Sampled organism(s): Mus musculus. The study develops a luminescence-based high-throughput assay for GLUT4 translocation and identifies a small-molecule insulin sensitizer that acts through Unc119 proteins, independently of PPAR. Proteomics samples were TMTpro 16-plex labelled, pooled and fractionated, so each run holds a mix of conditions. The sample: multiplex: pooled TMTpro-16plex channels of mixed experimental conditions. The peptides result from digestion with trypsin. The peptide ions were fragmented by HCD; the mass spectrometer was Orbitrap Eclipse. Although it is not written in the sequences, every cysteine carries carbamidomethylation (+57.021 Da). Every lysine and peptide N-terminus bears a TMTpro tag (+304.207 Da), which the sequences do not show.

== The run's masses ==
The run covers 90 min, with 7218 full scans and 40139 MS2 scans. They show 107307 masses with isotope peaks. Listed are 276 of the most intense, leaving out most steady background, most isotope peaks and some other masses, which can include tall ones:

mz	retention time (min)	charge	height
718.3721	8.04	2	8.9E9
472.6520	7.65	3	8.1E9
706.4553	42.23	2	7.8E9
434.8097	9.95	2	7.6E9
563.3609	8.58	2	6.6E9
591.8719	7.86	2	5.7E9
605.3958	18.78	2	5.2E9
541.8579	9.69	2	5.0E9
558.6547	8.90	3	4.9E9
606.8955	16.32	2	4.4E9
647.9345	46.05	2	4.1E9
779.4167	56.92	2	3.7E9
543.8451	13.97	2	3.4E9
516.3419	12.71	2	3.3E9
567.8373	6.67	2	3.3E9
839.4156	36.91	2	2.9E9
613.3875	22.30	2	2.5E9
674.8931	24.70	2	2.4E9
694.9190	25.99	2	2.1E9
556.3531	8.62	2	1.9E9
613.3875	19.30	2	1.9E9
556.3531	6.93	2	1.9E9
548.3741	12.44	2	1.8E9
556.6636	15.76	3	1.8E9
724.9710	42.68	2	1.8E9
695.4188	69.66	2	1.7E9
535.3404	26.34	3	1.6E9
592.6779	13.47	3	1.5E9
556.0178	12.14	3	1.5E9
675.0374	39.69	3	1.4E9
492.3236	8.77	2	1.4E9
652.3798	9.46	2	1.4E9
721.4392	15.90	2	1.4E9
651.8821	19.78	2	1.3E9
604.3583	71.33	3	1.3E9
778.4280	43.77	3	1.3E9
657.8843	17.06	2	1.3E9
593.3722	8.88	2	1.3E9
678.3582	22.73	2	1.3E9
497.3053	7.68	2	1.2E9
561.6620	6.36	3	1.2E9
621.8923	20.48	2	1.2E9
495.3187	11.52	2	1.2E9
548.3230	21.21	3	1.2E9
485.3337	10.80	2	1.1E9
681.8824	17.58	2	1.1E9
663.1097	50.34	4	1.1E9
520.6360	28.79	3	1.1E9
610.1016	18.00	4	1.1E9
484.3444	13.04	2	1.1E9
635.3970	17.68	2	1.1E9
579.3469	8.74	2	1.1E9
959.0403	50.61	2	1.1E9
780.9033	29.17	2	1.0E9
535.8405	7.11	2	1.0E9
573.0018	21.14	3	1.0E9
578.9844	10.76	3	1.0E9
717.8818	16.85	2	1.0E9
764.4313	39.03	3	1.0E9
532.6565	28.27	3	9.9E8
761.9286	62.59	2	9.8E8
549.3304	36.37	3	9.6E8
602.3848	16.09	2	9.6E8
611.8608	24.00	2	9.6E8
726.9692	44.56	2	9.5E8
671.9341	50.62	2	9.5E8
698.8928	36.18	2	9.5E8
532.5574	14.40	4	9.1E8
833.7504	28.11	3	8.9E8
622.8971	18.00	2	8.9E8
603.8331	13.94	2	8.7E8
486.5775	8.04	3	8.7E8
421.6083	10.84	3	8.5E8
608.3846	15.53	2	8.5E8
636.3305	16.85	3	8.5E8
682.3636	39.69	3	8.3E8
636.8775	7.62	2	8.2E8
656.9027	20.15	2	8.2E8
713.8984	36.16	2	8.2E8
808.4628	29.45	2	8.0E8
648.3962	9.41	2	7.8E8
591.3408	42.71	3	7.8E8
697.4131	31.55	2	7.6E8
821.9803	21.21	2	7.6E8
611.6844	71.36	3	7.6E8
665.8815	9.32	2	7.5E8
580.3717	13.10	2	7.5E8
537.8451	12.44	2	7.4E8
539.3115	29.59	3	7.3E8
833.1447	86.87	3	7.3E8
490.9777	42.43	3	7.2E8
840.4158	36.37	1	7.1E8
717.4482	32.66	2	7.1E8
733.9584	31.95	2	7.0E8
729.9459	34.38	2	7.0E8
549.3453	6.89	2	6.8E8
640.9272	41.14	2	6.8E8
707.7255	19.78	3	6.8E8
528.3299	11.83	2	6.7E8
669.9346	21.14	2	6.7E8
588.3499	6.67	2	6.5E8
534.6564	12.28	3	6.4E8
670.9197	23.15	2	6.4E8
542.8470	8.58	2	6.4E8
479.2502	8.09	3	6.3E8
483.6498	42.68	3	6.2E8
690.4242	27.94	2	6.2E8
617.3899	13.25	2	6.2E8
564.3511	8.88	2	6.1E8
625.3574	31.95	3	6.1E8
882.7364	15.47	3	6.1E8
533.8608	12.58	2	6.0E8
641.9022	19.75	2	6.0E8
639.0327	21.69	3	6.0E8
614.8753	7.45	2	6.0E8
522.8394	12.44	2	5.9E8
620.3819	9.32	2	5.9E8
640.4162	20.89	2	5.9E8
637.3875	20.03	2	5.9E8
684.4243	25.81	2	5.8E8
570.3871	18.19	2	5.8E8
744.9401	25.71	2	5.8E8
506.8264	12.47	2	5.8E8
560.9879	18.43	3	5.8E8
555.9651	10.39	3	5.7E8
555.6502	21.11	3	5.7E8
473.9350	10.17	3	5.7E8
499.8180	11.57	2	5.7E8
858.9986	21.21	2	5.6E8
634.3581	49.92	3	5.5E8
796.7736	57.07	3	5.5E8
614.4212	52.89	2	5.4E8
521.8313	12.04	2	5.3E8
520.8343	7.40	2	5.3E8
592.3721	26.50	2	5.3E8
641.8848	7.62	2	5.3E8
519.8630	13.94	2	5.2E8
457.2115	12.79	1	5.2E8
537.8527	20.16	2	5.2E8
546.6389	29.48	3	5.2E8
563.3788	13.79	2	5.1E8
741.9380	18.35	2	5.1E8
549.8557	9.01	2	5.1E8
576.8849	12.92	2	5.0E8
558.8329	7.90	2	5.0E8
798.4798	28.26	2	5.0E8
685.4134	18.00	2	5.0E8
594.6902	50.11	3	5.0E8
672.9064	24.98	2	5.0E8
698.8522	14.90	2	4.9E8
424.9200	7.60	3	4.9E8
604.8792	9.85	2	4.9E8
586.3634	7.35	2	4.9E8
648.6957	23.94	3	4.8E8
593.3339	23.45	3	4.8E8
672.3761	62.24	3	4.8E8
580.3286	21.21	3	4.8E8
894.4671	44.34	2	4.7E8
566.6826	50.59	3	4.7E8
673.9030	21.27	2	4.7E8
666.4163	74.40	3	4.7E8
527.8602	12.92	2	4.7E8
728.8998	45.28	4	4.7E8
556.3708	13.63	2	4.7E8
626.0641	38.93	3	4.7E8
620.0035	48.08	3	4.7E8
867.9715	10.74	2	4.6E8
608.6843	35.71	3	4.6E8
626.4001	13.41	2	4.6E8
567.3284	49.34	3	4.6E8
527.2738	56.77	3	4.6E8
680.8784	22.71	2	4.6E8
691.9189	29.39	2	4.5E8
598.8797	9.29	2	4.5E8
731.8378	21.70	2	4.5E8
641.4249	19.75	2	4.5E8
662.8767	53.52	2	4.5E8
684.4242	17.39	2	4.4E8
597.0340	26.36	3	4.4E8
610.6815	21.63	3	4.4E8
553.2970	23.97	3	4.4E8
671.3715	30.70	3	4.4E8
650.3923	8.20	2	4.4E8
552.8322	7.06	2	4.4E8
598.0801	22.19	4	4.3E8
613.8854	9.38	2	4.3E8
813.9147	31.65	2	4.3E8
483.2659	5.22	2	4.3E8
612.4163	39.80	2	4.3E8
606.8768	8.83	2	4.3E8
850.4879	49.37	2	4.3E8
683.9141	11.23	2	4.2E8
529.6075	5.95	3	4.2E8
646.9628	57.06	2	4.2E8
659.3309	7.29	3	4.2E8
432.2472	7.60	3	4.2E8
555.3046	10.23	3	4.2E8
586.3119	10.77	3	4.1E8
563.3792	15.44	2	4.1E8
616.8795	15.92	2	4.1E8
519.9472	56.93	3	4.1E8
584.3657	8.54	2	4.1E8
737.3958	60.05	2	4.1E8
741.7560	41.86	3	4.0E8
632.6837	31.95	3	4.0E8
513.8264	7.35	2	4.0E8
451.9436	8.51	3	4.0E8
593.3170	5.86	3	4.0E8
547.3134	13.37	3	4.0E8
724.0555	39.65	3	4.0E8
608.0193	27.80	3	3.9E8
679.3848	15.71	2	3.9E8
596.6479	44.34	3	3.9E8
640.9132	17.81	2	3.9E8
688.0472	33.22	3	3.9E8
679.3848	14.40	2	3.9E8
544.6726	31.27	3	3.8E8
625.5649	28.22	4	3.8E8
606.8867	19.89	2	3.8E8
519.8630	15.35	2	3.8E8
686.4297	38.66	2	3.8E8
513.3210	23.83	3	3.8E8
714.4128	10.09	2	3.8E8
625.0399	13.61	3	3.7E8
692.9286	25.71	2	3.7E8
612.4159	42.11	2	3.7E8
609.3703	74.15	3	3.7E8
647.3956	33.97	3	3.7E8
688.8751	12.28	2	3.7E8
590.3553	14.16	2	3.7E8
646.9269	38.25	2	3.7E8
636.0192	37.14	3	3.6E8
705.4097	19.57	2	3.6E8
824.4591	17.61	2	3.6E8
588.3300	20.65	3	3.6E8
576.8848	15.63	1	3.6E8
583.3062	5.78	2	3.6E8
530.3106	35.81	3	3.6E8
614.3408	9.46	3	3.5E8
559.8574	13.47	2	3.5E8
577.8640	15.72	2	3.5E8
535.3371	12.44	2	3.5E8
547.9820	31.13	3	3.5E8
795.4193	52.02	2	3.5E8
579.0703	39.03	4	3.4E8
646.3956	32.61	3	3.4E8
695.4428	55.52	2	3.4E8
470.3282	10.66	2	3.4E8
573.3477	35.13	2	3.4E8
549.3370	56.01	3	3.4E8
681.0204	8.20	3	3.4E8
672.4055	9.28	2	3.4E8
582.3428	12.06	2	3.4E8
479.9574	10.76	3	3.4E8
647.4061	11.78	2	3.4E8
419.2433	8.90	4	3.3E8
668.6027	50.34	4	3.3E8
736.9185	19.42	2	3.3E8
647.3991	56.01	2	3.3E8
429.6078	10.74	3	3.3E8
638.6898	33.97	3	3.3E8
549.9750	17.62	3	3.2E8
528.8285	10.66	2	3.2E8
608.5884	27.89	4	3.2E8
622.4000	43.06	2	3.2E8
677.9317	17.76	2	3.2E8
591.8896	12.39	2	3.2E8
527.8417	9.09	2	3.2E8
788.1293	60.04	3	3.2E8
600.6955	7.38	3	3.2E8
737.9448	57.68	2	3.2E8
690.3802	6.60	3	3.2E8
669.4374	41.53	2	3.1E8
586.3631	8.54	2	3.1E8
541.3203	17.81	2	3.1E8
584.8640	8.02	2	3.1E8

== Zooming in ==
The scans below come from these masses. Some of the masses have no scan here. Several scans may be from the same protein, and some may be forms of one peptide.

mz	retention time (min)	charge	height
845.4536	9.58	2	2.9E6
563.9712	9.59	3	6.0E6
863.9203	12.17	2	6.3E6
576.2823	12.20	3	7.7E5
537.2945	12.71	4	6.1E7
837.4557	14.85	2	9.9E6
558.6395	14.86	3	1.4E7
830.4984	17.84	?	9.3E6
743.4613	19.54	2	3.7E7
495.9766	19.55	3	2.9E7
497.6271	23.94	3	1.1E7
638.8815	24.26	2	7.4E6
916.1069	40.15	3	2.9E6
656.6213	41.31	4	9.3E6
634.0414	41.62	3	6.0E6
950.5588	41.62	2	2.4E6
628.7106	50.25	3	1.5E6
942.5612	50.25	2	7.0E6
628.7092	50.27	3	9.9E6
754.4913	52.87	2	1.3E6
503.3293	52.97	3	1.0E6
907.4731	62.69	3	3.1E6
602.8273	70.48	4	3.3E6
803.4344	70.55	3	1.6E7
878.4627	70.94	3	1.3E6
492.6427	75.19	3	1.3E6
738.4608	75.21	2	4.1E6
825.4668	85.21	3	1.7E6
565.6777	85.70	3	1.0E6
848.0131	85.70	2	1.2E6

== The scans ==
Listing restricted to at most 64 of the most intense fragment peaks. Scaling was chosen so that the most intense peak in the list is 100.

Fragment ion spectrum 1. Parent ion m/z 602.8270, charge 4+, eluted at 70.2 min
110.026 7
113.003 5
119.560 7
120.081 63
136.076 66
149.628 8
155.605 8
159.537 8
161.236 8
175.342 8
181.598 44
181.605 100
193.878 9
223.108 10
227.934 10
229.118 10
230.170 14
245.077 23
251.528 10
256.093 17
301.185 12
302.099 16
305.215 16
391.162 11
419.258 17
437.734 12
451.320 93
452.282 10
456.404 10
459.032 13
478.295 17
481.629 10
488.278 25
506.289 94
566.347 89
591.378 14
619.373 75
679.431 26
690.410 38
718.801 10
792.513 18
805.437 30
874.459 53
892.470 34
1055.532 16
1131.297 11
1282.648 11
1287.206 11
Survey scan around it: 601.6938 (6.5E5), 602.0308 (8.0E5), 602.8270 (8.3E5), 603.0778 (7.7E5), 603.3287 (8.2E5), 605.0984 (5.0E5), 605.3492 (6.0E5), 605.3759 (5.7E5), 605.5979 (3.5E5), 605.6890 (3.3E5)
Proposed peptides:
#1 GGSLADSYLDEGFLLDK (99%)
From: T-complex protein 1 subunit beta (Cct2, P80314)
Identified fragments: {"y1+ +K": 451.320, "y2+ +D": 566.347, "y3+ +L": 679.431, "y4+ +L": 792.513, "b2+ +GG": 419.258, "b3+ +S": 506.289, "b4+ +L": 619.373, "b5+ +A": 690.410, "b6+ +D": 805.437, "b7+ +S": 892.470, "b8+ +Y": 1055.532, "b3-H2O+": 488.278, "b7-H2O+": 874.459, "a3+": 478.295, "a4+": 591.378, "int(LD)": 229.118, "int(DE)": 245.077, "int(DEG)": 302.099, "immonium F": 120.081, "immonium Y": 136.076, "cleaved tag": 305.215}

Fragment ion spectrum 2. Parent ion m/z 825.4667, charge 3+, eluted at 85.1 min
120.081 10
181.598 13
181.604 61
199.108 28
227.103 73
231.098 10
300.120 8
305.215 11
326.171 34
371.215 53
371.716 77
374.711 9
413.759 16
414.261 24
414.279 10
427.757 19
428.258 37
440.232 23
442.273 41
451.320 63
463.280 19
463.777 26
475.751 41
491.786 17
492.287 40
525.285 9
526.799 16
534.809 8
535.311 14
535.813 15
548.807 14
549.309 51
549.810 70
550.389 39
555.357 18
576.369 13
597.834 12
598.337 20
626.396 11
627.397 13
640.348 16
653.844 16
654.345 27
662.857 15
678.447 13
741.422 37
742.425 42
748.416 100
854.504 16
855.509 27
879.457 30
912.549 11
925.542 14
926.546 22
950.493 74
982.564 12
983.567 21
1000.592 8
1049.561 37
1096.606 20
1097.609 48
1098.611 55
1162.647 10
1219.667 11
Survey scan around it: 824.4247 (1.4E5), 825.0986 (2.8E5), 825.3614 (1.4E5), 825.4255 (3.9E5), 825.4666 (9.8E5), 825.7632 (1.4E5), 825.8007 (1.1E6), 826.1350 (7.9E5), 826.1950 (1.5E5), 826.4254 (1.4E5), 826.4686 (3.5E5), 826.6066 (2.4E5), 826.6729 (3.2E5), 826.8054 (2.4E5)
Proposed peptides:
#1 GTIGDMAVLGITESFQVK (99%)
From: T-complex protein 1 subunit beta (Cct2, P80314)
Identified fragments: {"y1+ +K": 451.320, "y2+ +V": 550.389, "y3+ +Q": 678.447, "y5+ +SF": 912.549, "b2+ +GT": 463.280, "b3+ +I": 576.369, "b5+ +GD": 748.416, "b6+ +M": 879.457, "b7+ +A": 950.493, "b8+ +V": 1049.561, "b9+ +L": 1162.647, "b10+ +G": 1219.667, "immonium F": 120.081, "cleaved tag": 305.215}

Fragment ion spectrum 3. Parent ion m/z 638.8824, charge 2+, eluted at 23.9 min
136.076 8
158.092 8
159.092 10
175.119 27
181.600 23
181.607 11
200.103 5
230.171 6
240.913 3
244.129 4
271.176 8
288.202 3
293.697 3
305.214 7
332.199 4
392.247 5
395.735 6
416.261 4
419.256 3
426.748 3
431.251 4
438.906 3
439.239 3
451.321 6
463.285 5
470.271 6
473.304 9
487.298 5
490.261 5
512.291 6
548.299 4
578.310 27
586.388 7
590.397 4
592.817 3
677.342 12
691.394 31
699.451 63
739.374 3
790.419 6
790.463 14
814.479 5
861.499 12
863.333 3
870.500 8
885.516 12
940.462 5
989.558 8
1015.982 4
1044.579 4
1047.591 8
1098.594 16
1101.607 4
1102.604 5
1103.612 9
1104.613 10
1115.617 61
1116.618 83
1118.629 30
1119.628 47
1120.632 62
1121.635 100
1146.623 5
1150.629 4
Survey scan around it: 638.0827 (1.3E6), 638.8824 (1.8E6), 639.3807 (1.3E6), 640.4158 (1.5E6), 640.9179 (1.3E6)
Proposed peptides:
#1 SADLVAQLR (99%)
From: T-complex protein 1 subunit beta (Cct2, P80314)
Identified fragments: {"y1+ +R": 175.119, "y2+ +L": 288.202, "y3+ +Q": 416.261, "y4+ +A": 487.298, "y6+ +LV": 699.451, "y7+ +D": 814.479, "y8+ +A": 885.516, "b1+ +S": 392.247, "b2+ +A": 463.285, "b3+ +D": 578.310, "b4+ +L": 691.394, "b5+ +V": 790.463, "b6+ +A": 861.499, "b7+ +Q": 989.558, "y1-NH3+": 158.092, "y2-NH3+": 271.176, "y4-NH3+": 470.271, "cleaved tag": 305.214}

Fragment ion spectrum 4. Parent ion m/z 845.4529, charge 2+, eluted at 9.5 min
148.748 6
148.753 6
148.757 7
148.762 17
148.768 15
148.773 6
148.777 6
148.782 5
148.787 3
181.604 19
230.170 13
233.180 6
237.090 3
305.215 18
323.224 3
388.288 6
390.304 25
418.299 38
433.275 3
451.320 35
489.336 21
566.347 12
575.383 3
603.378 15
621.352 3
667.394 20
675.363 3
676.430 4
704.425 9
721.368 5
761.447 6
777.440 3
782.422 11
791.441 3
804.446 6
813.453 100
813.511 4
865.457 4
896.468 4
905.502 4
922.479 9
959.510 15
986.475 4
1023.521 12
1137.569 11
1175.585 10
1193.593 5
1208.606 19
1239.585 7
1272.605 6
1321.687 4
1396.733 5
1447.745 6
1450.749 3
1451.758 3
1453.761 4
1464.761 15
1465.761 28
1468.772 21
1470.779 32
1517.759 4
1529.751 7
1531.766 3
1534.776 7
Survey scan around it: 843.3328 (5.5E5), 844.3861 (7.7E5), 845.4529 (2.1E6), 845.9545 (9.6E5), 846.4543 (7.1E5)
Proposed peptides:
#1 IANTGM[Oxidation]DTDK (99%)
From: T-complex protein 1 subunit beta (Cct2, P80314)
Identified fragments: {"y1+ +K": 451.320, "y2+ +D": 566.347, "y3+ +T": 667.394, "y4+ +D": 782.422, "y6+ +GM[Oxidation]": 986.475, "y9+ +ANT": 1272.605, "b1+ +I": 418.299, "b2+ +A": 489.336, "b3+ +N": 603.378, "b4+ +T": 704.425, "b5+ +G": 761.447, "b9+": 1239.585, "y5-CH4SO+": 865.457, "y6-CH4SO+": 922.479, "y7-CH4SO+": 1023.521, "y8-CH4SO+": 1137.569, "y9-CH4SO+": 1208.606, "b7-CH4SO+": 959.510, "b9-CH4SO+": 1175.585, "a1+": 390.304, "a3+": 575.383, "a4+": 676.430, "precursor-CH4SO++": 813.453, "cleaved tag": 305.215}

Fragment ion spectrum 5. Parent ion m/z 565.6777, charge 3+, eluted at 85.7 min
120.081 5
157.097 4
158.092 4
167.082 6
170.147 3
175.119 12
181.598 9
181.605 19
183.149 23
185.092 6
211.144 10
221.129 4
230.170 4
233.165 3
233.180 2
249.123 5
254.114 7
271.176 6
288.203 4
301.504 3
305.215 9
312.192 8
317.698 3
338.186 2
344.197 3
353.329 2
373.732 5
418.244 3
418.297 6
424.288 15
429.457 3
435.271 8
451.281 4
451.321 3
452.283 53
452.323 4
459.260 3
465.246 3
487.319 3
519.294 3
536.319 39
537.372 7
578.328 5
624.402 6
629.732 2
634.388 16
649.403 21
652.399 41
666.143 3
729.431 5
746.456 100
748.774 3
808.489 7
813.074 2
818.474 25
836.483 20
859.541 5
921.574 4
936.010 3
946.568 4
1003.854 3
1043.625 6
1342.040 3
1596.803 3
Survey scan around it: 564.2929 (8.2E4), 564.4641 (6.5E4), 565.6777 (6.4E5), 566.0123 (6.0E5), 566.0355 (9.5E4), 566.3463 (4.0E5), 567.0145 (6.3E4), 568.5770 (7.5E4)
Proposed peptides:
#1 FISPSIPITFLR (99%)
From: Importin subunit alpha-3 (Kpna4, O35343)
Identified fragments: {"y1+ +R": 175.119, "y2+ +L": 288.203, "y3+ +F": 435.271, "y4+ +T": 536.319, "y5+ +I": 649.403, "y6+ +P": 746.456, "y6++": 373.732, "y7+ +I": 859.541, "y8+ +S": 946.568, "y9+ +P": 1043.625, "b1+ +F": 452.283, "b3+ +IS": 652.399, "b5+ +PS": 836.483, "y1-NH3+": 158.092, "y2-NH3+": 271.176, "y3-NH3+": 418.244, "y4-NH3+": 519.294, "y6-NH3+": 729.431, "b3-H2O+": 634.388, "b5-H2O+": 818.474, "a1+": 424.288, "a2+": 537.372, "a3+": 624.402, "a5+": 808.489, "int(SP-CO)": 157.097, "int(SP-H2O)": 167.082, "int(IP-CO)": 183.149, "int(SP)": 185.092, "int(IP)": 211.144, "int(TF-CO)": 221.129, "int(TF)": 249.123, "int(PIT)": 312.192, "int(PITF)": 459.260, "immonium F": 120.081, "cleaved tag": 305.215}

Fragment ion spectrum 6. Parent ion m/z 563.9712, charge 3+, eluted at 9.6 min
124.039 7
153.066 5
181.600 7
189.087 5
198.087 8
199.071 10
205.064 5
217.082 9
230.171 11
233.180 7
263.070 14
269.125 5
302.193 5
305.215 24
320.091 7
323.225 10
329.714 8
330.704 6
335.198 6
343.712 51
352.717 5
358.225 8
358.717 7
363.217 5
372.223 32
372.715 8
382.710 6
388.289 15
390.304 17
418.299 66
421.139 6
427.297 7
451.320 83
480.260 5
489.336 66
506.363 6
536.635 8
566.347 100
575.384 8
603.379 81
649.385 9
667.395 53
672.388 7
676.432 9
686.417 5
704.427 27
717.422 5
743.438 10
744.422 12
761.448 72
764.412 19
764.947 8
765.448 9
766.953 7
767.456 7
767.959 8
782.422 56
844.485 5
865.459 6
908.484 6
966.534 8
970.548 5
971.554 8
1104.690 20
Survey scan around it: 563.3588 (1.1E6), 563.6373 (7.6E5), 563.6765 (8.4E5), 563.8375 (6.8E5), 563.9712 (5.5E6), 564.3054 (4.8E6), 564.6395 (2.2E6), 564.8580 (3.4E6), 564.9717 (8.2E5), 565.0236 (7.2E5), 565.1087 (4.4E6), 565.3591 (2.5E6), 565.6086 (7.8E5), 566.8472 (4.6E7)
The same neutral mass as scan 4, in a different charge state and at about the same time. The peaks in common include that scan's b2+, b3+, b4+, b5+, y1+, y2+, y3+ and y4+.
Proposed peptides:
#1 IANTGM[Oxidation]DTDK (99%)
From: T-complex protein 1 subunit beta (Cct2, P80314)
Identified fragments: {"y1+ +K": 451.320, "y2+ +D": 566.347, "y3+ +T": 667.395, "y4+ +D": 782.422, "b1+ +I": 418.299, "b2+ +A": 489.336, "b3+ +N": 603.379, "b4+ +T": 704.427, "b5+ +G": 761.448, "b6+ +M[Oxidation]": 908.484, "y3-H2O+": 649.385, "y4-H2O+": 764.412, "y4-H2O++": 382.710, "y5-CH4SO+": 865.459, "b4-H2O+": 686.417, "b5-H2O+": 743.438, "b5-NH3+": 744.422, "b6-CH4SO+": 844.485, "a1+": 390.304, "a3+": 575.384, "a4+": 676.432, "int(DT-CO)": 189.087, "int(DT-H2O)": 199.071, "int(GM[Oxidation])": 205.064, "int(DT)": 217.082, "int(M[Oxidation]D)": 263.070, "int(GM[Oxidation]D)": 320.091, "int(TGM[Oxidation]D)": 421.139, "cleaved tag": 305.215}

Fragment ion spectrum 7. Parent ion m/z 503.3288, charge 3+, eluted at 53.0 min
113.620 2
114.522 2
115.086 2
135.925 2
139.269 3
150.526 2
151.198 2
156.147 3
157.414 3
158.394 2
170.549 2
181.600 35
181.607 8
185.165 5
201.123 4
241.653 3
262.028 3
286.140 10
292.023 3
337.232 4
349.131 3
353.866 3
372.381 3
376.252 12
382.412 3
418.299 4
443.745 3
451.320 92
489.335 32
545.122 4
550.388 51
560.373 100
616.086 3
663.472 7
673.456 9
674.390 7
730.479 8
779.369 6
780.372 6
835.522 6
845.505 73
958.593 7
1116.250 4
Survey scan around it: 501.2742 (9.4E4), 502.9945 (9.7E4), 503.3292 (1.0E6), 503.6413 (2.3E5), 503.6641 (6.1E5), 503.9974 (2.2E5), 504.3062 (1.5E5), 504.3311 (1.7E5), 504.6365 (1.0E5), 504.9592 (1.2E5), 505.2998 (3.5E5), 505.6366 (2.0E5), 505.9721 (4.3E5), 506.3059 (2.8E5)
Proposed peptides:
#1 AIAIGDLVK (99%)
From: T-complex protein 1 subunit beta (Cct2, P80314)
Identified fragments: {"y1+ +K": 451.320, "y2+ +V": 550.388, "y3+ +L": 663.472, "y5+ +GD": 835.522, "b1+ +A": 376.252, "b2+ +I": 489.335, "b3+ +A": 560.373, "b4+ +I": 673.456, "b5+ +G": 730.479, "b6+ +D": 845.505, "b7+ +L": 958.593, "int(IGD)": 286.140}

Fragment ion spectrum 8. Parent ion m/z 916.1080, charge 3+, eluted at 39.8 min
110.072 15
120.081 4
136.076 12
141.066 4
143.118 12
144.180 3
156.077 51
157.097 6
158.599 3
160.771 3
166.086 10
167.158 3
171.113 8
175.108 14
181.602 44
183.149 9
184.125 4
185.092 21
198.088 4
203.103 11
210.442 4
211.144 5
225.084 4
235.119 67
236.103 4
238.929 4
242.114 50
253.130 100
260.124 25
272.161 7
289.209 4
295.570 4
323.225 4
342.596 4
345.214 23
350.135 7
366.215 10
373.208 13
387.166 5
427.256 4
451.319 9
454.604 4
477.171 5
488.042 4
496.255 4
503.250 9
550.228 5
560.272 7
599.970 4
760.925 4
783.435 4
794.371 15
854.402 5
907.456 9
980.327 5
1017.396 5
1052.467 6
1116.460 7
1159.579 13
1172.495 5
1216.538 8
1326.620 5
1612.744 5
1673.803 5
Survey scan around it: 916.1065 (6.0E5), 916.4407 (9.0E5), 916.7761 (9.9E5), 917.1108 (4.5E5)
Proposed peptides: unassigned

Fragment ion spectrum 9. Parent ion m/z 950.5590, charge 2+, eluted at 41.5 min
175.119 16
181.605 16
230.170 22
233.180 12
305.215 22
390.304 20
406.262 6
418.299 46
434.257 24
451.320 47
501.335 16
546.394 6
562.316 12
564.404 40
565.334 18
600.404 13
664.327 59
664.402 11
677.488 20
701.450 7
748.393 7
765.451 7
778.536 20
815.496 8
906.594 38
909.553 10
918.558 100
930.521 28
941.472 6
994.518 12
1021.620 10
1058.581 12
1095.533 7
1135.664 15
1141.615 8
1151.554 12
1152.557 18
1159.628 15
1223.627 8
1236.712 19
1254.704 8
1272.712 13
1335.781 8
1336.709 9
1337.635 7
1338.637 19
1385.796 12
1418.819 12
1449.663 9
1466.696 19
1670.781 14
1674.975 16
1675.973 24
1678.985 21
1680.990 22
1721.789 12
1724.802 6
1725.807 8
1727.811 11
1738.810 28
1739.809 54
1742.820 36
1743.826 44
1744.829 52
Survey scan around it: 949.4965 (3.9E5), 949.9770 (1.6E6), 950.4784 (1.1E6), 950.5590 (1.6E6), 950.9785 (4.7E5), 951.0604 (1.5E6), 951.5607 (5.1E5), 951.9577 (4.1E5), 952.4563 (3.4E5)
Proposed peptides:
#1 LM[Oxidation]VTNDGATILK (99%)
From: T-complex protein 1 subunit beta (Cct2, P80314)
Identified fragments: {"y1+ +K": 451.320, "y2+ +L": 564.404, "y3+ +I": 677.488, "y4+ +T": 778.536, "y6+ +GA": 906.594, "y7+ +D": 1021.620, "y8+ +N": 1135.664, "y9+ +T": 1236.712, "y10+ +V": 1335.781, "b1+ +L": 418.299, "b2+ +M[Oxidation]": 565.334, "b3+ +V": 664.402, "b4+ +T": 765.451, "b6+ +ND": 994.518, "b9+ +GAT": 1223.627, "b10+ +I": 1336.709, "y2-H2O+": 546.394, "y11-CH4SO+": 1418.819, "b2-CH4SO+": 501.335, "b3-CH4SO+": 600.404, "b4-CH4SO+": 701.450, "b5-CH4SO+": 815.496, "b6-CH4SO+": 930.521, "b8-CH4SO+": 1058.581, "b9-CH4SO+": 1159.628, "b10-CH4SO+": 1272.712, "b11-CH4SO+": 1385.796, "a1+": 390.304, "precursor-CH4SO++": 918.558, "cleaved tag": 305.215}

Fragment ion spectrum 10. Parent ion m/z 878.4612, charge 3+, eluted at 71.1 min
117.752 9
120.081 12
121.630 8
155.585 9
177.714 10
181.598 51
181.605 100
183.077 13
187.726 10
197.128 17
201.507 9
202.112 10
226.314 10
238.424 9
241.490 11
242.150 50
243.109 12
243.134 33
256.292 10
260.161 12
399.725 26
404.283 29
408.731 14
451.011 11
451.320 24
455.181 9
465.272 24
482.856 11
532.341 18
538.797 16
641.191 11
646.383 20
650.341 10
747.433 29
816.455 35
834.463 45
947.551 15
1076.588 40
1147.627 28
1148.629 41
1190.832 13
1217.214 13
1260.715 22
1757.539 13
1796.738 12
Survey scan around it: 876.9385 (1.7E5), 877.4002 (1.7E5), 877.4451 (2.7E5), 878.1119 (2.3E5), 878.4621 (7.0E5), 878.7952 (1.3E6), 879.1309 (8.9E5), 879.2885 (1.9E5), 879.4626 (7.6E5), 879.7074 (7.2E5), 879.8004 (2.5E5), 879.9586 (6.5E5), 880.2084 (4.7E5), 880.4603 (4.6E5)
Proposed peptides:
#1 VQNTSLEAIVQNASSDNQGIQL (90%)
From: Importin subunit alpha-3 (Kpna4, O35343)
Identified fragments: {"y2+ +QL": 260.161, "b1+ +V": 404.283, "b2+ +Q": 532.341, "b3+ +N": 646.383, "b4+ +T": 747.433, "b5+ +S": 834.463, "b6+ +L": 947.551, "b7+ +E": 1076.588, "b8+ +A": 1147.627, "b9+ +I": 1260.715, "y2-H2O+": 242.150, "y2-NH3+": 243.134, "b5-H2O+": 816.455}

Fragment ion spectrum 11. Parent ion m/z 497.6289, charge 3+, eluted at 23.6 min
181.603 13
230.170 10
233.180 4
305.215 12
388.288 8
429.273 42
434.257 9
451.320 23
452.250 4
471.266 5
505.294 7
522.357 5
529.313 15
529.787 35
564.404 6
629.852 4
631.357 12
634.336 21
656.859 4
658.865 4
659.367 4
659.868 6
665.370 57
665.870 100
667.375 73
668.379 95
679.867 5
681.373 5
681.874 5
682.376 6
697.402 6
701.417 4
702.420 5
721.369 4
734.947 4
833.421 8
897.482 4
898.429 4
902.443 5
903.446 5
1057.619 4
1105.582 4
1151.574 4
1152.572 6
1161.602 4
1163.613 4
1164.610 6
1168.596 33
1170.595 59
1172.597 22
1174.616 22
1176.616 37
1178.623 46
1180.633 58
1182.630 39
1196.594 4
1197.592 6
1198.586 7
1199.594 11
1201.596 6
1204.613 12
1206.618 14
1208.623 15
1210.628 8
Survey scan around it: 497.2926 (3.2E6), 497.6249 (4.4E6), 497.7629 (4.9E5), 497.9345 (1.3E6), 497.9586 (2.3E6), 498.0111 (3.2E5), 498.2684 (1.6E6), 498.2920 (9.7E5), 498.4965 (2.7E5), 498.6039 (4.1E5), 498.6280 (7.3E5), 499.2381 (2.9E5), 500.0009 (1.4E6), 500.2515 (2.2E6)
Proposed peptides: no confident match

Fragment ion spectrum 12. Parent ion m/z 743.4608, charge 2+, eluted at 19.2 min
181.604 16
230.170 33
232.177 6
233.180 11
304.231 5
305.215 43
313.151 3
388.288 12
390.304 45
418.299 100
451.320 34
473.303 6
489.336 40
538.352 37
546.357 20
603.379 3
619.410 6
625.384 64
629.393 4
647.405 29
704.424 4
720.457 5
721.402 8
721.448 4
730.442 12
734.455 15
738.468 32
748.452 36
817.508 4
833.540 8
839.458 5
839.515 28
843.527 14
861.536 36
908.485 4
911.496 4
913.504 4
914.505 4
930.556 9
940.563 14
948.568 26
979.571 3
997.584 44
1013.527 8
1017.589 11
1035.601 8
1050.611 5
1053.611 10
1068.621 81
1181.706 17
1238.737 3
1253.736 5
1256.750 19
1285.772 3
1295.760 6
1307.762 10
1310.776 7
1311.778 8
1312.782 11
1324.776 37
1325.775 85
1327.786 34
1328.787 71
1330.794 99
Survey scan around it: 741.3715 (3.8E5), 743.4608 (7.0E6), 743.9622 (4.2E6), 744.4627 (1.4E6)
Proposed peptides:
#1 IAGTTLSSK (99%)
From: T-complex protein 1 subunit beta (Cct2, P80314)
Identified fragments: {"y1+ +K": 451.320, "y2+ +S": 538.352, "y3+ +S": 625.384, "y4+ +L": 738.468, "y5+ +T": 839.515, "y6+ +T": 940.563, "y7+ +G": 997.584, "y8+ +A": 1068.621, "b1+ +I": 418.299, "b2+ +A": 489.336, "b3+ +G": 546.357, "b4+ +T": 647.405, "b5+ +T": 748.452, "b6+ +L": 861.536, "b7+ +S": 948.568, "b8+ +S": 1035.601, "y4-H2O+": 720.457, "y4-NH3+": 721.448, "y7-H2O+": 979.571, "y8-H2O+": 1050.611, "b4-H2O+": 629.393, "b5-H2O+": 730.442, "b6-H2O+": 843.527, "b7-H2O+": 930.556, "b8-H2O+": 1017.589, "a1+": 390.304, "a4+": 619.410, "a6+": 833.540, "precursor-H2O++": 734.455, "cleaved tag": 305.215}

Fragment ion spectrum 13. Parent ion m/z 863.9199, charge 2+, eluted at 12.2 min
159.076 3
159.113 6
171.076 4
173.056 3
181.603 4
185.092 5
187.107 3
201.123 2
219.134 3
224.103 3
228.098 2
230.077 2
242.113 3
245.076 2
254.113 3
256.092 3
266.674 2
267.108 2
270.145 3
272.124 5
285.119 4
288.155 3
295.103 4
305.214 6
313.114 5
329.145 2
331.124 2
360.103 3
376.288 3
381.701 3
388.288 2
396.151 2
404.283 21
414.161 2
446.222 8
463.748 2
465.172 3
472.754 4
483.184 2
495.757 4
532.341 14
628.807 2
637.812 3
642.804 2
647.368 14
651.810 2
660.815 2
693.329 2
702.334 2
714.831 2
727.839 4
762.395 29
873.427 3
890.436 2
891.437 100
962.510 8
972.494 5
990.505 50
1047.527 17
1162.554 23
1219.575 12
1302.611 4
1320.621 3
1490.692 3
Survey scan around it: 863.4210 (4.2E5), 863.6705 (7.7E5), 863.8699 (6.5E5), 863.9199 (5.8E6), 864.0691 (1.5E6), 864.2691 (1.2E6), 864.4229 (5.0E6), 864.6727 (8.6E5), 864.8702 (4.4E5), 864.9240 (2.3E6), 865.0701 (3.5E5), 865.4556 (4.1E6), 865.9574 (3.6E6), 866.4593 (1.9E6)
Proposed peptides:
#1 VQDDEVGDGTTSVT (99%)
From: T-complex protein 1 subunit beta (Cct2, P80314)
Identified fragments: {"y2+ +VT": 219.134, "b1+ +V": 404.283, "b2+ +Q": 532.341, "b3+ +D": 647.368, "b4+ +D": 762.395, "b5+ +E": 891.437, "b6+ +V": 990.505, "b7+ +G": 1047.527, "b8+ +D": 1162.554, "b9+ +G": 1219.575, "b10+ +T": 1320.621, "y2-H2O+": 201.123, "y3-H2O+": 288.155, "b5-H2O+": 873.427, "b6-H2O+": 972.494, "b10-H2O+": 1302.611, "b12-H2O+": 1490.692, "a1+": 376.288, "a6+": 962.510, "int(GT)": 159.076, "int(SV-CO)": 159.113, "int(GD)": 173.056, "int(SV)": 187.107, "int(GDG)": 230.077, "int(DE)": 245.076, "int(VGD)": 272.124, "int(VGDG)": 329.145, "int(GDGT)": 331.124, "int(DDE)": 360.103, "cleaved tag": 305.214}

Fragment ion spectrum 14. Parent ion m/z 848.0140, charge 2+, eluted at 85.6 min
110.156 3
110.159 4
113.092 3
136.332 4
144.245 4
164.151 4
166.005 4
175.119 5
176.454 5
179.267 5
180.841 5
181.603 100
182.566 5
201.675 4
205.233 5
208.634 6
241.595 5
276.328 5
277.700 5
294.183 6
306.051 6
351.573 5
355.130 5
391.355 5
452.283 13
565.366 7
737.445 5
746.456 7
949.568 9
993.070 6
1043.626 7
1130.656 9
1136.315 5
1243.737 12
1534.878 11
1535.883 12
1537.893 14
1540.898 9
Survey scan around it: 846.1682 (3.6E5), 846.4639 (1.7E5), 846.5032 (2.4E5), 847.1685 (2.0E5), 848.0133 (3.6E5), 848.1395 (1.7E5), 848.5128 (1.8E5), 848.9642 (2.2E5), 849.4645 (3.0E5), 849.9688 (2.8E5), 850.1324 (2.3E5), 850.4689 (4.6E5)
The same neutral mass as scan 5, at another charge and at about the same time. The peaks in common include scan 5's b1+, y1+, y6+ and y9+.
Proposed peptides:
#1 FISPSIPITFLR (85%)
#2 something unlisted (15%)
From: Importin subunit alpha-3 (Kpna4, O35343)
Identified fragments: {"y1+ +R": 175.119, "y6+": 746.456, "y9+ +PSI": 1043.626, "y10+ +S": 1130.656, "y11+ +I": 1243.737, "b1+ +F": 452.283, "b2+ +I": 565.366, "b6+": 949.568}

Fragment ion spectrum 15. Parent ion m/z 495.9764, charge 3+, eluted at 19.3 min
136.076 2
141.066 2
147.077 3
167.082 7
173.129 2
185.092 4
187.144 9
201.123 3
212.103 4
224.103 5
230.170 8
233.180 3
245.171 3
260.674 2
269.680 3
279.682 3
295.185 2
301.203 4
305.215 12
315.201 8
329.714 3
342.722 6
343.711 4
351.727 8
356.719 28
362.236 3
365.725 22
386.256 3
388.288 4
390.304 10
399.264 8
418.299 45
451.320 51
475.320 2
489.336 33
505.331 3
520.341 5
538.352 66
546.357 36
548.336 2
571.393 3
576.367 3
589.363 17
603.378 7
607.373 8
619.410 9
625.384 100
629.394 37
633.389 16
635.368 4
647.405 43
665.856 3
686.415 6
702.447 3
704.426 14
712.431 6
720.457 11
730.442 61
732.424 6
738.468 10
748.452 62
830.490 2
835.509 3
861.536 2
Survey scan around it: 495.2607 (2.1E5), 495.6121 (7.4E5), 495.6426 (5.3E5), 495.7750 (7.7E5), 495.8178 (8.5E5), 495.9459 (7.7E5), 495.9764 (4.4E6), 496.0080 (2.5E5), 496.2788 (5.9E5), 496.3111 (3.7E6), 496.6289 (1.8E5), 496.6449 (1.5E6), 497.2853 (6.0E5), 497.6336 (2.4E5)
The same neutral mass as scan 12, at another charge and at about the same time. Shared peaks include that scan's b3+, b4+, b5+, b6+, y1+, y2+, y3+ and y4+.
Proposed peptides:
#1 IAGTTLSSK (99%)
From: T-complex protein 1 subunit beta (Cct2, P80314)
Identified fragments: {"y1+ +K": 451.320, "y2+ +S": 538.352, "y2++": 269.680, "y3+ +S": 625.384, "y4+ +L": 738.468, "b1+ +I": 418.299, "b2+ +A": 489.336, "b3+ +G": 546.357, "b4+ +T": 647.405, "b5+ +T": 748.452, "b6+ +L": 861.536, "y2-H2O+": 520.341, "y2-H2O++": 260.674, "y3-H2O+": 607.373, "y4-H2O+": 720.457, "b4-H2O+": 629.394, "b5-H2O+": 730.442, "a1+": 390.304, "a4+": 619.410, "int(LS-CO)": 173.129, "int(LS)": 201.123, "cleaved tag": 305.215}

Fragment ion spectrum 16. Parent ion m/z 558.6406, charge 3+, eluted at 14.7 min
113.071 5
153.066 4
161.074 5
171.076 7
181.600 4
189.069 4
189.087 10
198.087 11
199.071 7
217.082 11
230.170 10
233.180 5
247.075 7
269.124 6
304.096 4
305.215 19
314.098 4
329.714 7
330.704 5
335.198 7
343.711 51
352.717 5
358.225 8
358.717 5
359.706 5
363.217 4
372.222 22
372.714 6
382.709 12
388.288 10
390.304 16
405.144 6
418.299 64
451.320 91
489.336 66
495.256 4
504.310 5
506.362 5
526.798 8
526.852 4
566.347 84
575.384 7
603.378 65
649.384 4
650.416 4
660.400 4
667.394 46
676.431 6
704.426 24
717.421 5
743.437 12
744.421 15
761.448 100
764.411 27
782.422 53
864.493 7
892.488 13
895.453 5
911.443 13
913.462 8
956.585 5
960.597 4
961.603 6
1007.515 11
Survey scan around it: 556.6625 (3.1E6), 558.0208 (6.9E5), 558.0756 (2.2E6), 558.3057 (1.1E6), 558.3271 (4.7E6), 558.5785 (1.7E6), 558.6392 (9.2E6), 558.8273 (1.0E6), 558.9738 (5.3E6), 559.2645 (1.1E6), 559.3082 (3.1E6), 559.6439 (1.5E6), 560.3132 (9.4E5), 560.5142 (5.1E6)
Relative to scan 4, this peptide measures about 15.99 Da lighter. The peaks in common include scan 4's b2+, b3+, b4+, b5+, y1+, y2+, y3+ and y4+.
Proposed peptides:
#1 IANTGMDTDK (99%)
From: T-complex protein 1 subunit beta (Cct2, P80314)
Identified fragments: {"y1+ +K": 451.320, "y2+ +D": 566.347, "y3+ +T": 667.394, "y4+ +D": 782.422, "y5+ +M": 913.462, "b1+ +I": 418.299, "b2+ +A": 489.336, "b3+ +N": 603.378, "b4+ +T": 704.426, "b5+ +G": 761.448, "b6+ +M": 892.488, "b7+ +D": 1007.515, "y3-H2O+": 649.384, "y4-H2O+": 764.411, "y4-H2O++": 382.709, "y5-H2O+": 895.453, "b5-H2O+": 743.437, "b5-NH3+": 744.421, "a1+": 390.304, "a3+": 575.384, "a4+": 676.431, "a6+": 864.493, "int(GM-CO)": 161.074, "int(GM)": 189.069, "int(DT-CO)": 189.087, "int(DT-H2O)": 199.071, "int(DT)": 217.082, "int(MD)": 247.075, "int(GMD)": 304.096, "int(TGMD)": 405.144, "cleaved tag": 305.215}

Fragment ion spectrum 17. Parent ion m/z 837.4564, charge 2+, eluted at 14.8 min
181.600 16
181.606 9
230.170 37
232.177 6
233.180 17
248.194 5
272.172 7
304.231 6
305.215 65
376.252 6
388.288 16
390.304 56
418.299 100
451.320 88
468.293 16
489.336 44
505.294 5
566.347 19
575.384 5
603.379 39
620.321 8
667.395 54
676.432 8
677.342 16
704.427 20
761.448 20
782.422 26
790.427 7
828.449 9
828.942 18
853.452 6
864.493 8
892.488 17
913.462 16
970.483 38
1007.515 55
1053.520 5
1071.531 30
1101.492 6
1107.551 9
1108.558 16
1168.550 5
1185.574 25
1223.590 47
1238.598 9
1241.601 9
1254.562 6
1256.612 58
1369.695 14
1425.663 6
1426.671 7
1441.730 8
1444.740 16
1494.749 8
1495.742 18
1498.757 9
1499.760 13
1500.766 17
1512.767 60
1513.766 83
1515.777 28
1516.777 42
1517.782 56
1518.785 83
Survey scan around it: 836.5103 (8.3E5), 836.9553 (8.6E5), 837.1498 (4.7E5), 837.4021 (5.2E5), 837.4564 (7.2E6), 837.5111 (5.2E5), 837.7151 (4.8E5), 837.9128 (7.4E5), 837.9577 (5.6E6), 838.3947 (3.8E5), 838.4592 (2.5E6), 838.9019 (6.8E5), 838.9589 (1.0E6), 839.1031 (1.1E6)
Same neutral mass as scan 16, at another charge and at about the same time. The peaks in common include that scan's b5+, b6+, b7+, y1+, y2+, y3+, y4+ and y5+.
Proposed peptides:
#1 IANTGMDTDK (99%)
From: T-complex protein 1 subunit beta (Cct2, P80314)
Identified fragments: {"y1+ +K": 451.320, "y2+ +D": 566.347, "y3+ +T": 667.395, "y4+ +D": 782.422, "y5+ +M": 913.462, "y6+ +G": 970.483, "y7+ +T": 1071.531, "y8+ +N": 1185.574, "y9+ +A": 1256.612, "b1+ +I": 418.299, "b2+ +A": 489.336, "b3+ +N": 603.379, "b4+ +T": 704.427, "b5+ +G": 761.448, "b6+ +M": 892.488, "b7+ +D": 1007.515, "b8+ +T": 1108.558, "b9+ +D": 1223.590, "y7-H2O+": 1053.520, "y8-NH3+": 1168.550, "y9-H2O+": 1238.598, "a1+": 390.304, "a3+": 575.384, "a4+": 676.432, "a6+": 864.493, "precursor-H2O++": 828.449, "precursor-NH3++": 828.942, "cleaved tag": 305.215}

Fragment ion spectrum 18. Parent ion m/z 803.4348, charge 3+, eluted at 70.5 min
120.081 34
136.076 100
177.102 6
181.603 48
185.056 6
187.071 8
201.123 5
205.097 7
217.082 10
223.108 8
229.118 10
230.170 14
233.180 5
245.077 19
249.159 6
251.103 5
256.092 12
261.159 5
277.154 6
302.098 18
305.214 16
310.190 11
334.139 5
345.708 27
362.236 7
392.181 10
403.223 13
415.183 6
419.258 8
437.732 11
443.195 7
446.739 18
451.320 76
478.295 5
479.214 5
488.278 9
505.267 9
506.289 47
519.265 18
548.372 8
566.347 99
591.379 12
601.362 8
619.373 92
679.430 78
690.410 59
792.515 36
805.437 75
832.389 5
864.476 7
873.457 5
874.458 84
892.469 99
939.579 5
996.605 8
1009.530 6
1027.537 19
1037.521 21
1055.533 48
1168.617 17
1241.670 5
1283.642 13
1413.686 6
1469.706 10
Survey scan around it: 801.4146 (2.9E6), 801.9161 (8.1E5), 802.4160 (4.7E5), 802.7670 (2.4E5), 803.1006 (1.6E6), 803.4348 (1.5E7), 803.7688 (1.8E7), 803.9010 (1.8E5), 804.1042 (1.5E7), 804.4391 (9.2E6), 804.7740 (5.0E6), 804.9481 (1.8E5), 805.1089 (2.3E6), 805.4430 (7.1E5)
The same neutral mass as scan 1, in a different charge state and at about the same time. Shared peaks include that scan's b5+, b6+, b7+, b8+, y1+, y2+, y3+ and y4+.
Proposed peptides:
#1 GGSLADSYLDEGFLLDK (99%)
From: T-complex protein 1 subunit beta (Cct2, P80314)
Identified fragments: {"y1+ +K": 451.320, "y2+ +D": 566.347, "y3+ +L": 679.430, "y4+ +L": 792.515, "y5+ +F": 939.579, "y6+ +G": 996.605, "b1+ +G": 362.236, "b2+ +G": 419.258, "b3+ +S": 506.289, "b4+ +L": 619.373, "b5+ +A": 690.410, "b6+ +D": 805.437, "b7+ +S": 892.469, "b8+ +Y": 1055.533, "b9+ +L": 1168.617, "b10+ +D": 1283.642, "b12+ +EG": 1469.706, "b3-H2O+": 488.278, "b4-H2O+": 601.362, "b7-H2O+": 874.458, "b8-H2O+": 1037.521, "a3+": 478.295, "a4+": 591.379, "a7+": 864.476, "a8+": 1027.537, "int(GF-CO)": 177.102, "int(AD)": 187.071, "int(SL)": 201.123, "int(GF)": 205.097, "int(DE-CO)": 217.082, "int(SY-CO)": 223.108, "int(LD)": 229.118, "int(DE)": 245.077, "int(YL-CO)": 249.159, "int(SY)": 251.103, "int(FL)": 261.159, "int(YL)": 277.154, "int(DEG)": 302.098, "int(EGF)": 334.139, "int(YLD)": 392.181, "int(LDEG)": 415.183, "int(DSYL)": 479.214, "immonium F": 120.081, "immonium Y": 136.076, "cleaved tag": 305.214}

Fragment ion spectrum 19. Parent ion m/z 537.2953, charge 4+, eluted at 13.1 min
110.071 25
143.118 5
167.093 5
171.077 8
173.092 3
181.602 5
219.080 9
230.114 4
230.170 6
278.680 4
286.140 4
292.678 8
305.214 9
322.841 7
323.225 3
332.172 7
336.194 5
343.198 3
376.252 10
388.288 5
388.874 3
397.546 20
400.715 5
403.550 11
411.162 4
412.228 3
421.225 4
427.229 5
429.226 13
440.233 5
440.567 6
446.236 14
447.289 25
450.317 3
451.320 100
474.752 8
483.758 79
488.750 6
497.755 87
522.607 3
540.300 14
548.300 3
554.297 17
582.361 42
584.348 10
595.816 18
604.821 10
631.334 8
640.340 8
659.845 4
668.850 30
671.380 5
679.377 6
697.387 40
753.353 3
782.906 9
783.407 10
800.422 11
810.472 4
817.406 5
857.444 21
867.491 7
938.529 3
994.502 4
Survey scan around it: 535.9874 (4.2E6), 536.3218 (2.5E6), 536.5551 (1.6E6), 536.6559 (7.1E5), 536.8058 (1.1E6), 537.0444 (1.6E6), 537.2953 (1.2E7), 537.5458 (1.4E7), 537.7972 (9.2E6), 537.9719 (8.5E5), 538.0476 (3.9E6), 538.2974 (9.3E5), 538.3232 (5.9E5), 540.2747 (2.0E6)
Proposed peptides:
#1 AAHSEGHITAGLDMK (99%)
From: T-complex protein 1 subunit beta (Cct2, P80314)
Identified fragments: {"y1+ +K": 451.320, "y2+ +M": 582.361, "y3+ +D": 697.387, "y4+ +L": 810.472, "y5+ +G": 867.491, "y6+ +A": 938.529, "b1+ +A": 376.252, "b2+ +A": 447.289, "b3+ +H": 584.348, "b3++": 292.678, "b4+ +S": 671.380, "b4++": 336.194, "b5+ +E": 800.422, "b5++": 400.715, "b6+ +G": 857.444, "b6++": 429.226, "b7+ +H": 994.502, "b7++": 497.755, "b7+++": 332.172, "b8++ +I": 554.297, "b9++ +T": 604.821, "b9+++": 403.550, "b10++ +A": 640.340, "b10+++": 427.229, "b11++ +G": 668.850, "b11+++": 446.236, "b13++ +LD": 782.906, "y3-H2O+": 679.377, "b7-H2O++": 488.750, "b9-H2O++": 595.816, "b10-H2O++": 631.334, "b11-H2O++": 659.845, "int(TA)": 173.092, "int(TAG)": 230.114, "int(GLD)": 286.140, "int(ITAG)": 343.198, "int(HSEG)": 411.162, "immonium H": 110.071, "cleaved tag": 305.214, "b13++ isotope": 783.407}

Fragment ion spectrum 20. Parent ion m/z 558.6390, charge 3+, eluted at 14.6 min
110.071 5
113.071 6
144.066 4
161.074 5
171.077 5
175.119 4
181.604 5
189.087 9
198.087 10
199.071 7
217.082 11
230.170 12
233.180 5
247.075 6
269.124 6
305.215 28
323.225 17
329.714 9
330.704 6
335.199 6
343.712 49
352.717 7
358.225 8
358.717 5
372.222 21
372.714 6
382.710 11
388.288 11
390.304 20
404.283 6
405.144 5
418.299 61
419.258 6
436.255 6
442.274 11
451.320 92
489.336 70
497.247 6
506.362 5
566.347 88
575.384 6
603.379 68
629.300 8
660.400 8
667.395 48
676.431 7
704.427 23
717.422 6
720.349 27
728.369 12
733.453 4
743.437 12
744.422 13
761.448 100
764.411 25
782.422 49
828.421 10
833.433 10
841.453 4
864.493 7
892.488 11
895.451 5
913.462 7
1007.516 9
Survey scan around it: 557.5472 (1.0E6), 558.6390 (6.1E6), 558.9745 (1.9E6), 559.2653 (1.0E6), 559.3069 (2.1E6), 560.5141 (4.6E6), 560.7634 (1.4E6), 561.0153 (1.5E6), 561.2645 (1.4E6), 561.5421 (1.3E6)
The same neutral mass as scan 17, at another charge and at about the same time. Recurring here: that scan's b5+, b6+, b7+, y1+, y2+, y3+, y4+ and y5+.
Proposed peptides:
#1 IANTGMDTDK (99%)
From: T-complex protein 1 subunit beta (Cct2, P80314)
Identified fragments: {"y1+ +K": 451.320, "y2+ +D": 566.347, "y3+ +T": 667.395, "y4+ +D": 782.422, "y5+ +M": 913.462, "b1+ +I": 418.299, "b2+ +A": 489.336, "b3+ +N": 603.379, "b4+ +T": 704.427, "b5+ +G": 761.448, "b6+ +M": 892.488, "b7+ +D": 1007.516, "y4-H2O+": 764.411, "y4-H2O++": 382.710, "y5-H2O+": 895.451, "b5-H2O+": 743.437, "b5-NH3+": 744.422, "a1+": 390.304, "a3+": 575.384, "a4+": 676.431, "a5+": 733.453, "a6+": 864.493, "int(DT-CO)": 189.087, "int(DT-H2O)": 199.071, "int(DT)": 217.082, "int(MD)": 247.075, "int(TGMD)": 405.144, "cleaved tag": 305.215}

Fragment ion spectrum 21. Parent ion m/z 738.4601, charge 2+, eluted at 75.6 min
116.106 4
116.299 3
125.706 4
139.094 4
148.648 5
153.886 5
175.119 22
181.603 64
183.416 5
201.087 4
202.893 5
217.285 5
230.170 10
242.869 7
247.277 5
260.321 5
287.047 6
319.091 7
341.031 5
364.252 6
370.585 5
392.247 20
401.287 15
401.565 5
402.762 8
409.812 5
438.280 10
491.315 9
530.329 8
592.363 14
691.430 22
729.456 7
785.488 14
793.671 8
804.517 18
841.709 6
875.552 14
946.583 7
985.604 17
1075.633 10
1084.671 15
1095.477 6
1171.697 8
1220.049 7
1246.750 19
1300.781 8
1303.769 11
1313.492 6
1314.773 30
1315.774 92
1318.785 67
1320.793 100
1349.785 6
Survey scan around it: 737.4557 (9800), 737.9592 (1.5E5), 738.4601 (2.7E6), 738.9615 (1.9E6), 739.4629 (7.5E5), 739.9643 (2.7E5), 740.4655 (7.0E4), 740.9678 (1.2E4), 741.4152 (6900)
Proposed peptides:
#1 SVTVLAAELLR (99%)
From: T-complex protein 1 subunit beta (Cct2, P80314)
Identified fragments: {"y1+ +R": 175.119, "y3+ +LL": 401.287, "y4+ +E": 530.329, "y7+ +LAA": 785.488, "y9+ +TV": 985.604, "y10+ +V": 1084.671, "b1+ +S": 392.247, "b2+ +V": 491.315, "b3+ +T": 592.363, "b4+ +V": 691.430, "b5+ +L": 804.517, "b6+ +A": 875.552, "b7+ +A": 946.583, "b8+ +E": 1075.633, "a1+": 364.252, "precursor-H2O++": 729.456}

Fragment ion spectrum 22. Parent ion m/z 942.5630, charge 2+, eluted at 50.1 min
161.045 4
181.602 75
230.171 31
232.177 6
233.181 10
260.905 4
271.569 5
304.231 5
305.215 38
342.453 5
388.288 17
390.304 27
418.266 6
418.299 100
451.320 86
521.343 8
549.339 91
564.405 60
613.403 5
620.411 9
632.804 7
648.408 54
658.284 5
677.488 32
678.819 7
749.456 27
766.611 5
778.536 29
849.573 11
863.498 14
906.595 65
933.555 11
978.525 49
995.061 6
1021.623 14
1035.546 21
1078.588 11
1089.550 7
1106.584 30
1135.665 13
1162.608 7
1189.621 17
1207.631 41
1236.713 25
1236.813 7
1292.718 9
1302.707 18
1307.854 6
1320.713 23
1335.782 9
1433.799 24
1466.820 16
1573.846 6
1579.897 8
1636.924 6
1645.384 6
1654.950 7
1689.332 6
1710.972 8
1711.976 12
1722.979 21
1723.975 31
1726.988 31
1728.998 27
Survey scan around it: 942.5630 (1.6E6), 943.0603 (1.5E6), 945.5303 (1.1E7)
Compared with scan 9, this peptide measures about 15.99 Da lighter. Recurring here: scan 9's y2+, y3+, y4+, y6+, y7+, y8+, y9+ and y10+. Moved by the same mass: scan 9's b2+ to 549.339, b3+ to 648.408, b4+ to 749.456, b6+ to 978.525, b9+ to 1207.631.
Proposed peptides:
#1 LMVTNDGATILK (99%)
From: T-complex protein 1 subunit beta (Cct2, P80314)
Identified fragments: {"y1+ +K": 451.320, "y2+ +L": 564.405, "y3+ +I": 677.488, "y4+ +T": 778.536, "y5+ +A": 849.573, "y6+ +G": 906.595, "y7+ +D": 1021.623, "y8+ +N": 1135.665, "y9+ +T": 1236.713, "y10+ +V": 1335.782, "y11+ +M": 1466.820, "b1+ +L": 418.299, "b2+ +M": 549.339, "b3+ +V": 648.408, "b4+ +T": 749.456, "b5+ +N": 863.498, "b6+ +D": 978.525, "b7+ +G": 1035.546, "b8+ +A": 1106.584, "b9+ +T": 1207.631, "b10+ +I": 1320.713, "b11+ +L": 1433.799, "b8-NH3+": 1089.550, "b9-H2O+": 1189.621, "b10-H2O+": 1302.707, "a1+": 390.304, "a2+": 521.343, "a3+": 620.411, "a8+": 1078.588, "a10+": 1292.718, "precursor-H2O++": 933.555, "cleaved tag": 305.215}

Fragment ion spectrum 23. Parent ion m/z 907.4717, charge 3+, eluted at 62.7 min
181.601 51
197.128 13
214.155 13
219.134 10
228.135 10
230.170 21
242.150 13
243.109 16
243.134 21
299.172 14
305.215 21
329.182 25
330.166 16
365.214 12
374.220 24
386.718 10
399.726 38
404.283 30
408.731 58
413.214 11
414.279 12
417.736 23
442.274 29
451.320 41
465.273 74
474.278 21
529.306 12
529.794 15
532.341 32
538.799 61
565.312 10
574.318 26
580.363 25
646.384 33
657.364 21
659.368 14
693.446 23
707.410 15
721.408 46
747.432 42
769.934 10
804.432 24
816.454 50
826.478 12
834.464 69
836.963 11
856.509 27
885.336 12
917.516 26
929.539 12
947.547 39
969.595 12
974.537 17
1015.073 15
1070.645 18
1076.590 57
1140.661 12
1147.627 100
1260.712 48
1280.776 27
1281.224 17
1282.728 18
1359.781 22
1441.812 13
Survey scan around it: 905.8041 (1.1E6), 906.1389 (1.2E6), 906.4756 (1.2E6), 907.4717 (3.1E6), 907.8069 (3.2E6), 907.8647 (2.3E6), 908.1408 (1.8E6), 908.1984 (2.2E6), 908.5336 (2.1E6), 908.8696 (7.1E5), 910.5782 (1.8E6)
Relative to scan 10, the neutral mass is about 87.03 Da heavier. Shared peaks include scan 10's b2+, b3+, b4+, b5+, b6+, b7+, b8+ and b9+.
Proposed peptides:
#1 VQNTSLEAIVQNASSDNQGIQLS (99%)
From: Importin subunit alpha-3 (Kpna4, O35343)
Identified fragments: {"y2+ +LS": 219.134, "b1+ +V": 404.283, "b2+ +Q": 532.341, "b3+ +N": 646.384, "b4+ +T": 747.432, "b5+ +S": 834.464, "b6+ +L": 947.547, "b7+ +E": 1076.590, "b8+ +A": 1147.627, "b9+ +I": 1260.712, "b10+ +V": 1359.781, "y3-H2O+": 329.182, "y3-NH3+": 330.166, "b5-H2O+": 816.454, "b6-H2O+": 929.539, "int(QGI)": 299.172, "int(VQNA)": 413.214, "cleaved tag": 305.215}

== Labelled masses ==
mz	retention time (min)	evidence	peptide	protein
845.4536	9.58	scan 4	IANTGM[Oxidation]DTDK	Cct2
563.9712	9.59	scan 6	IANTGM[Oxidation]DTDK	Cct2
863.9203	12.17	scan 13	VQDDEVGDGTTSVT	Cct2
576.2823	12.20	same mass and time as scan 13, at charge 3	VQDDEVGDGTTSVT	Cct2
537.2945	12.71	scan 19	AAHSEGHITAGLDMK	Cct2
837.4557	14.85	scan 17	IANTGMDTDK	Cct2
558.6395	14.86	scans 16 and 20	IANTGMDTDK	Cct2
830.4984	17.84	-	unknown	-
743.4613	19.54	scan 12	IAGTTLSSK	Cct2
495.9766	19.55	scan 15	IAGTTLSSK	Cct2
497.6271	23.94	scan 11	unknown	-
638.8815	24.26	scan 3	SADLVAQLR	Cct2
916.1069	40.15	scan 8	unknown	-
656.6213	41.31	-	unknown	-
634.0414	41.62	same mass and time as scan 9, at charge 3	LM[Oxidation]VTNDGATILK	Cct2
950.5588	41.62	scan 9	LM[Oxidation]VTNDGATILK	Cct2
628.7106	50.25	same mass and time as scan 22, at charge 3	LMVTNDGATILK	Cct2
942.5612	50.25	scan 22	LMVTNDGATILK	Cct2
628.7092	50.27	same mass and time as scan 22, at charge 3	LMVTNDGATILK	Cct2
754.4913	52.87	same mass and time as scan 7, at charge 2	AIAIGDLVK	Cct2
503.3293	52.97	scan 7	AIAIGDLVK	Cct2
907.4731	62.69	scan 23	VQNTSLEAIVQNASSDNQGIQLS	Kpna4
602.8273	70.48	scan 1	GGSLADSYLDEGFLLDK	Cct2
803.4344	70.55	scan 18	GGSLADSYLDEGFLLDK	Cct2
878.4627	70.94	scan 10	VQNTSLEAIVQNASSDNQGIQL	Kpna4
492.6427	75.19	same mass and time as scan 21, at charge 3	SVTVLAAELLR	Cct2
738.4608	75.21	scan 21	SVTVLAAELLR	Cct2
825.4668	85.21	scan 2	GTIGDMAVLGITESFQVK	Cct2
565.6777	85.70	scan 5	FISPSIPITFLR	Kpna4
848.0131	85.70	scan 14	FISPSIPITFLR	Kpna4

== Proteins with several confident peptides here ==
- Scans 1, 2, 3, 4, 6, 7, 9, 12, 13, 15, 16, 17, 18, 19, 20, 21 and 22: 10 peptides of T-complex protein 1 subunit beta (Cct2, P80314). These scans cover residues 32-40, 61-72, 90-111, 162-170, 206-222, 239-248, 458-481 and 483-500 of its 535 residues.
- Scans 5, 10, 14 and 23: 3 peptides of Importin subunit alpha-3 (Kpna4, O35343). These scans cover residues 68-90 and 207-218 of its 521 residues.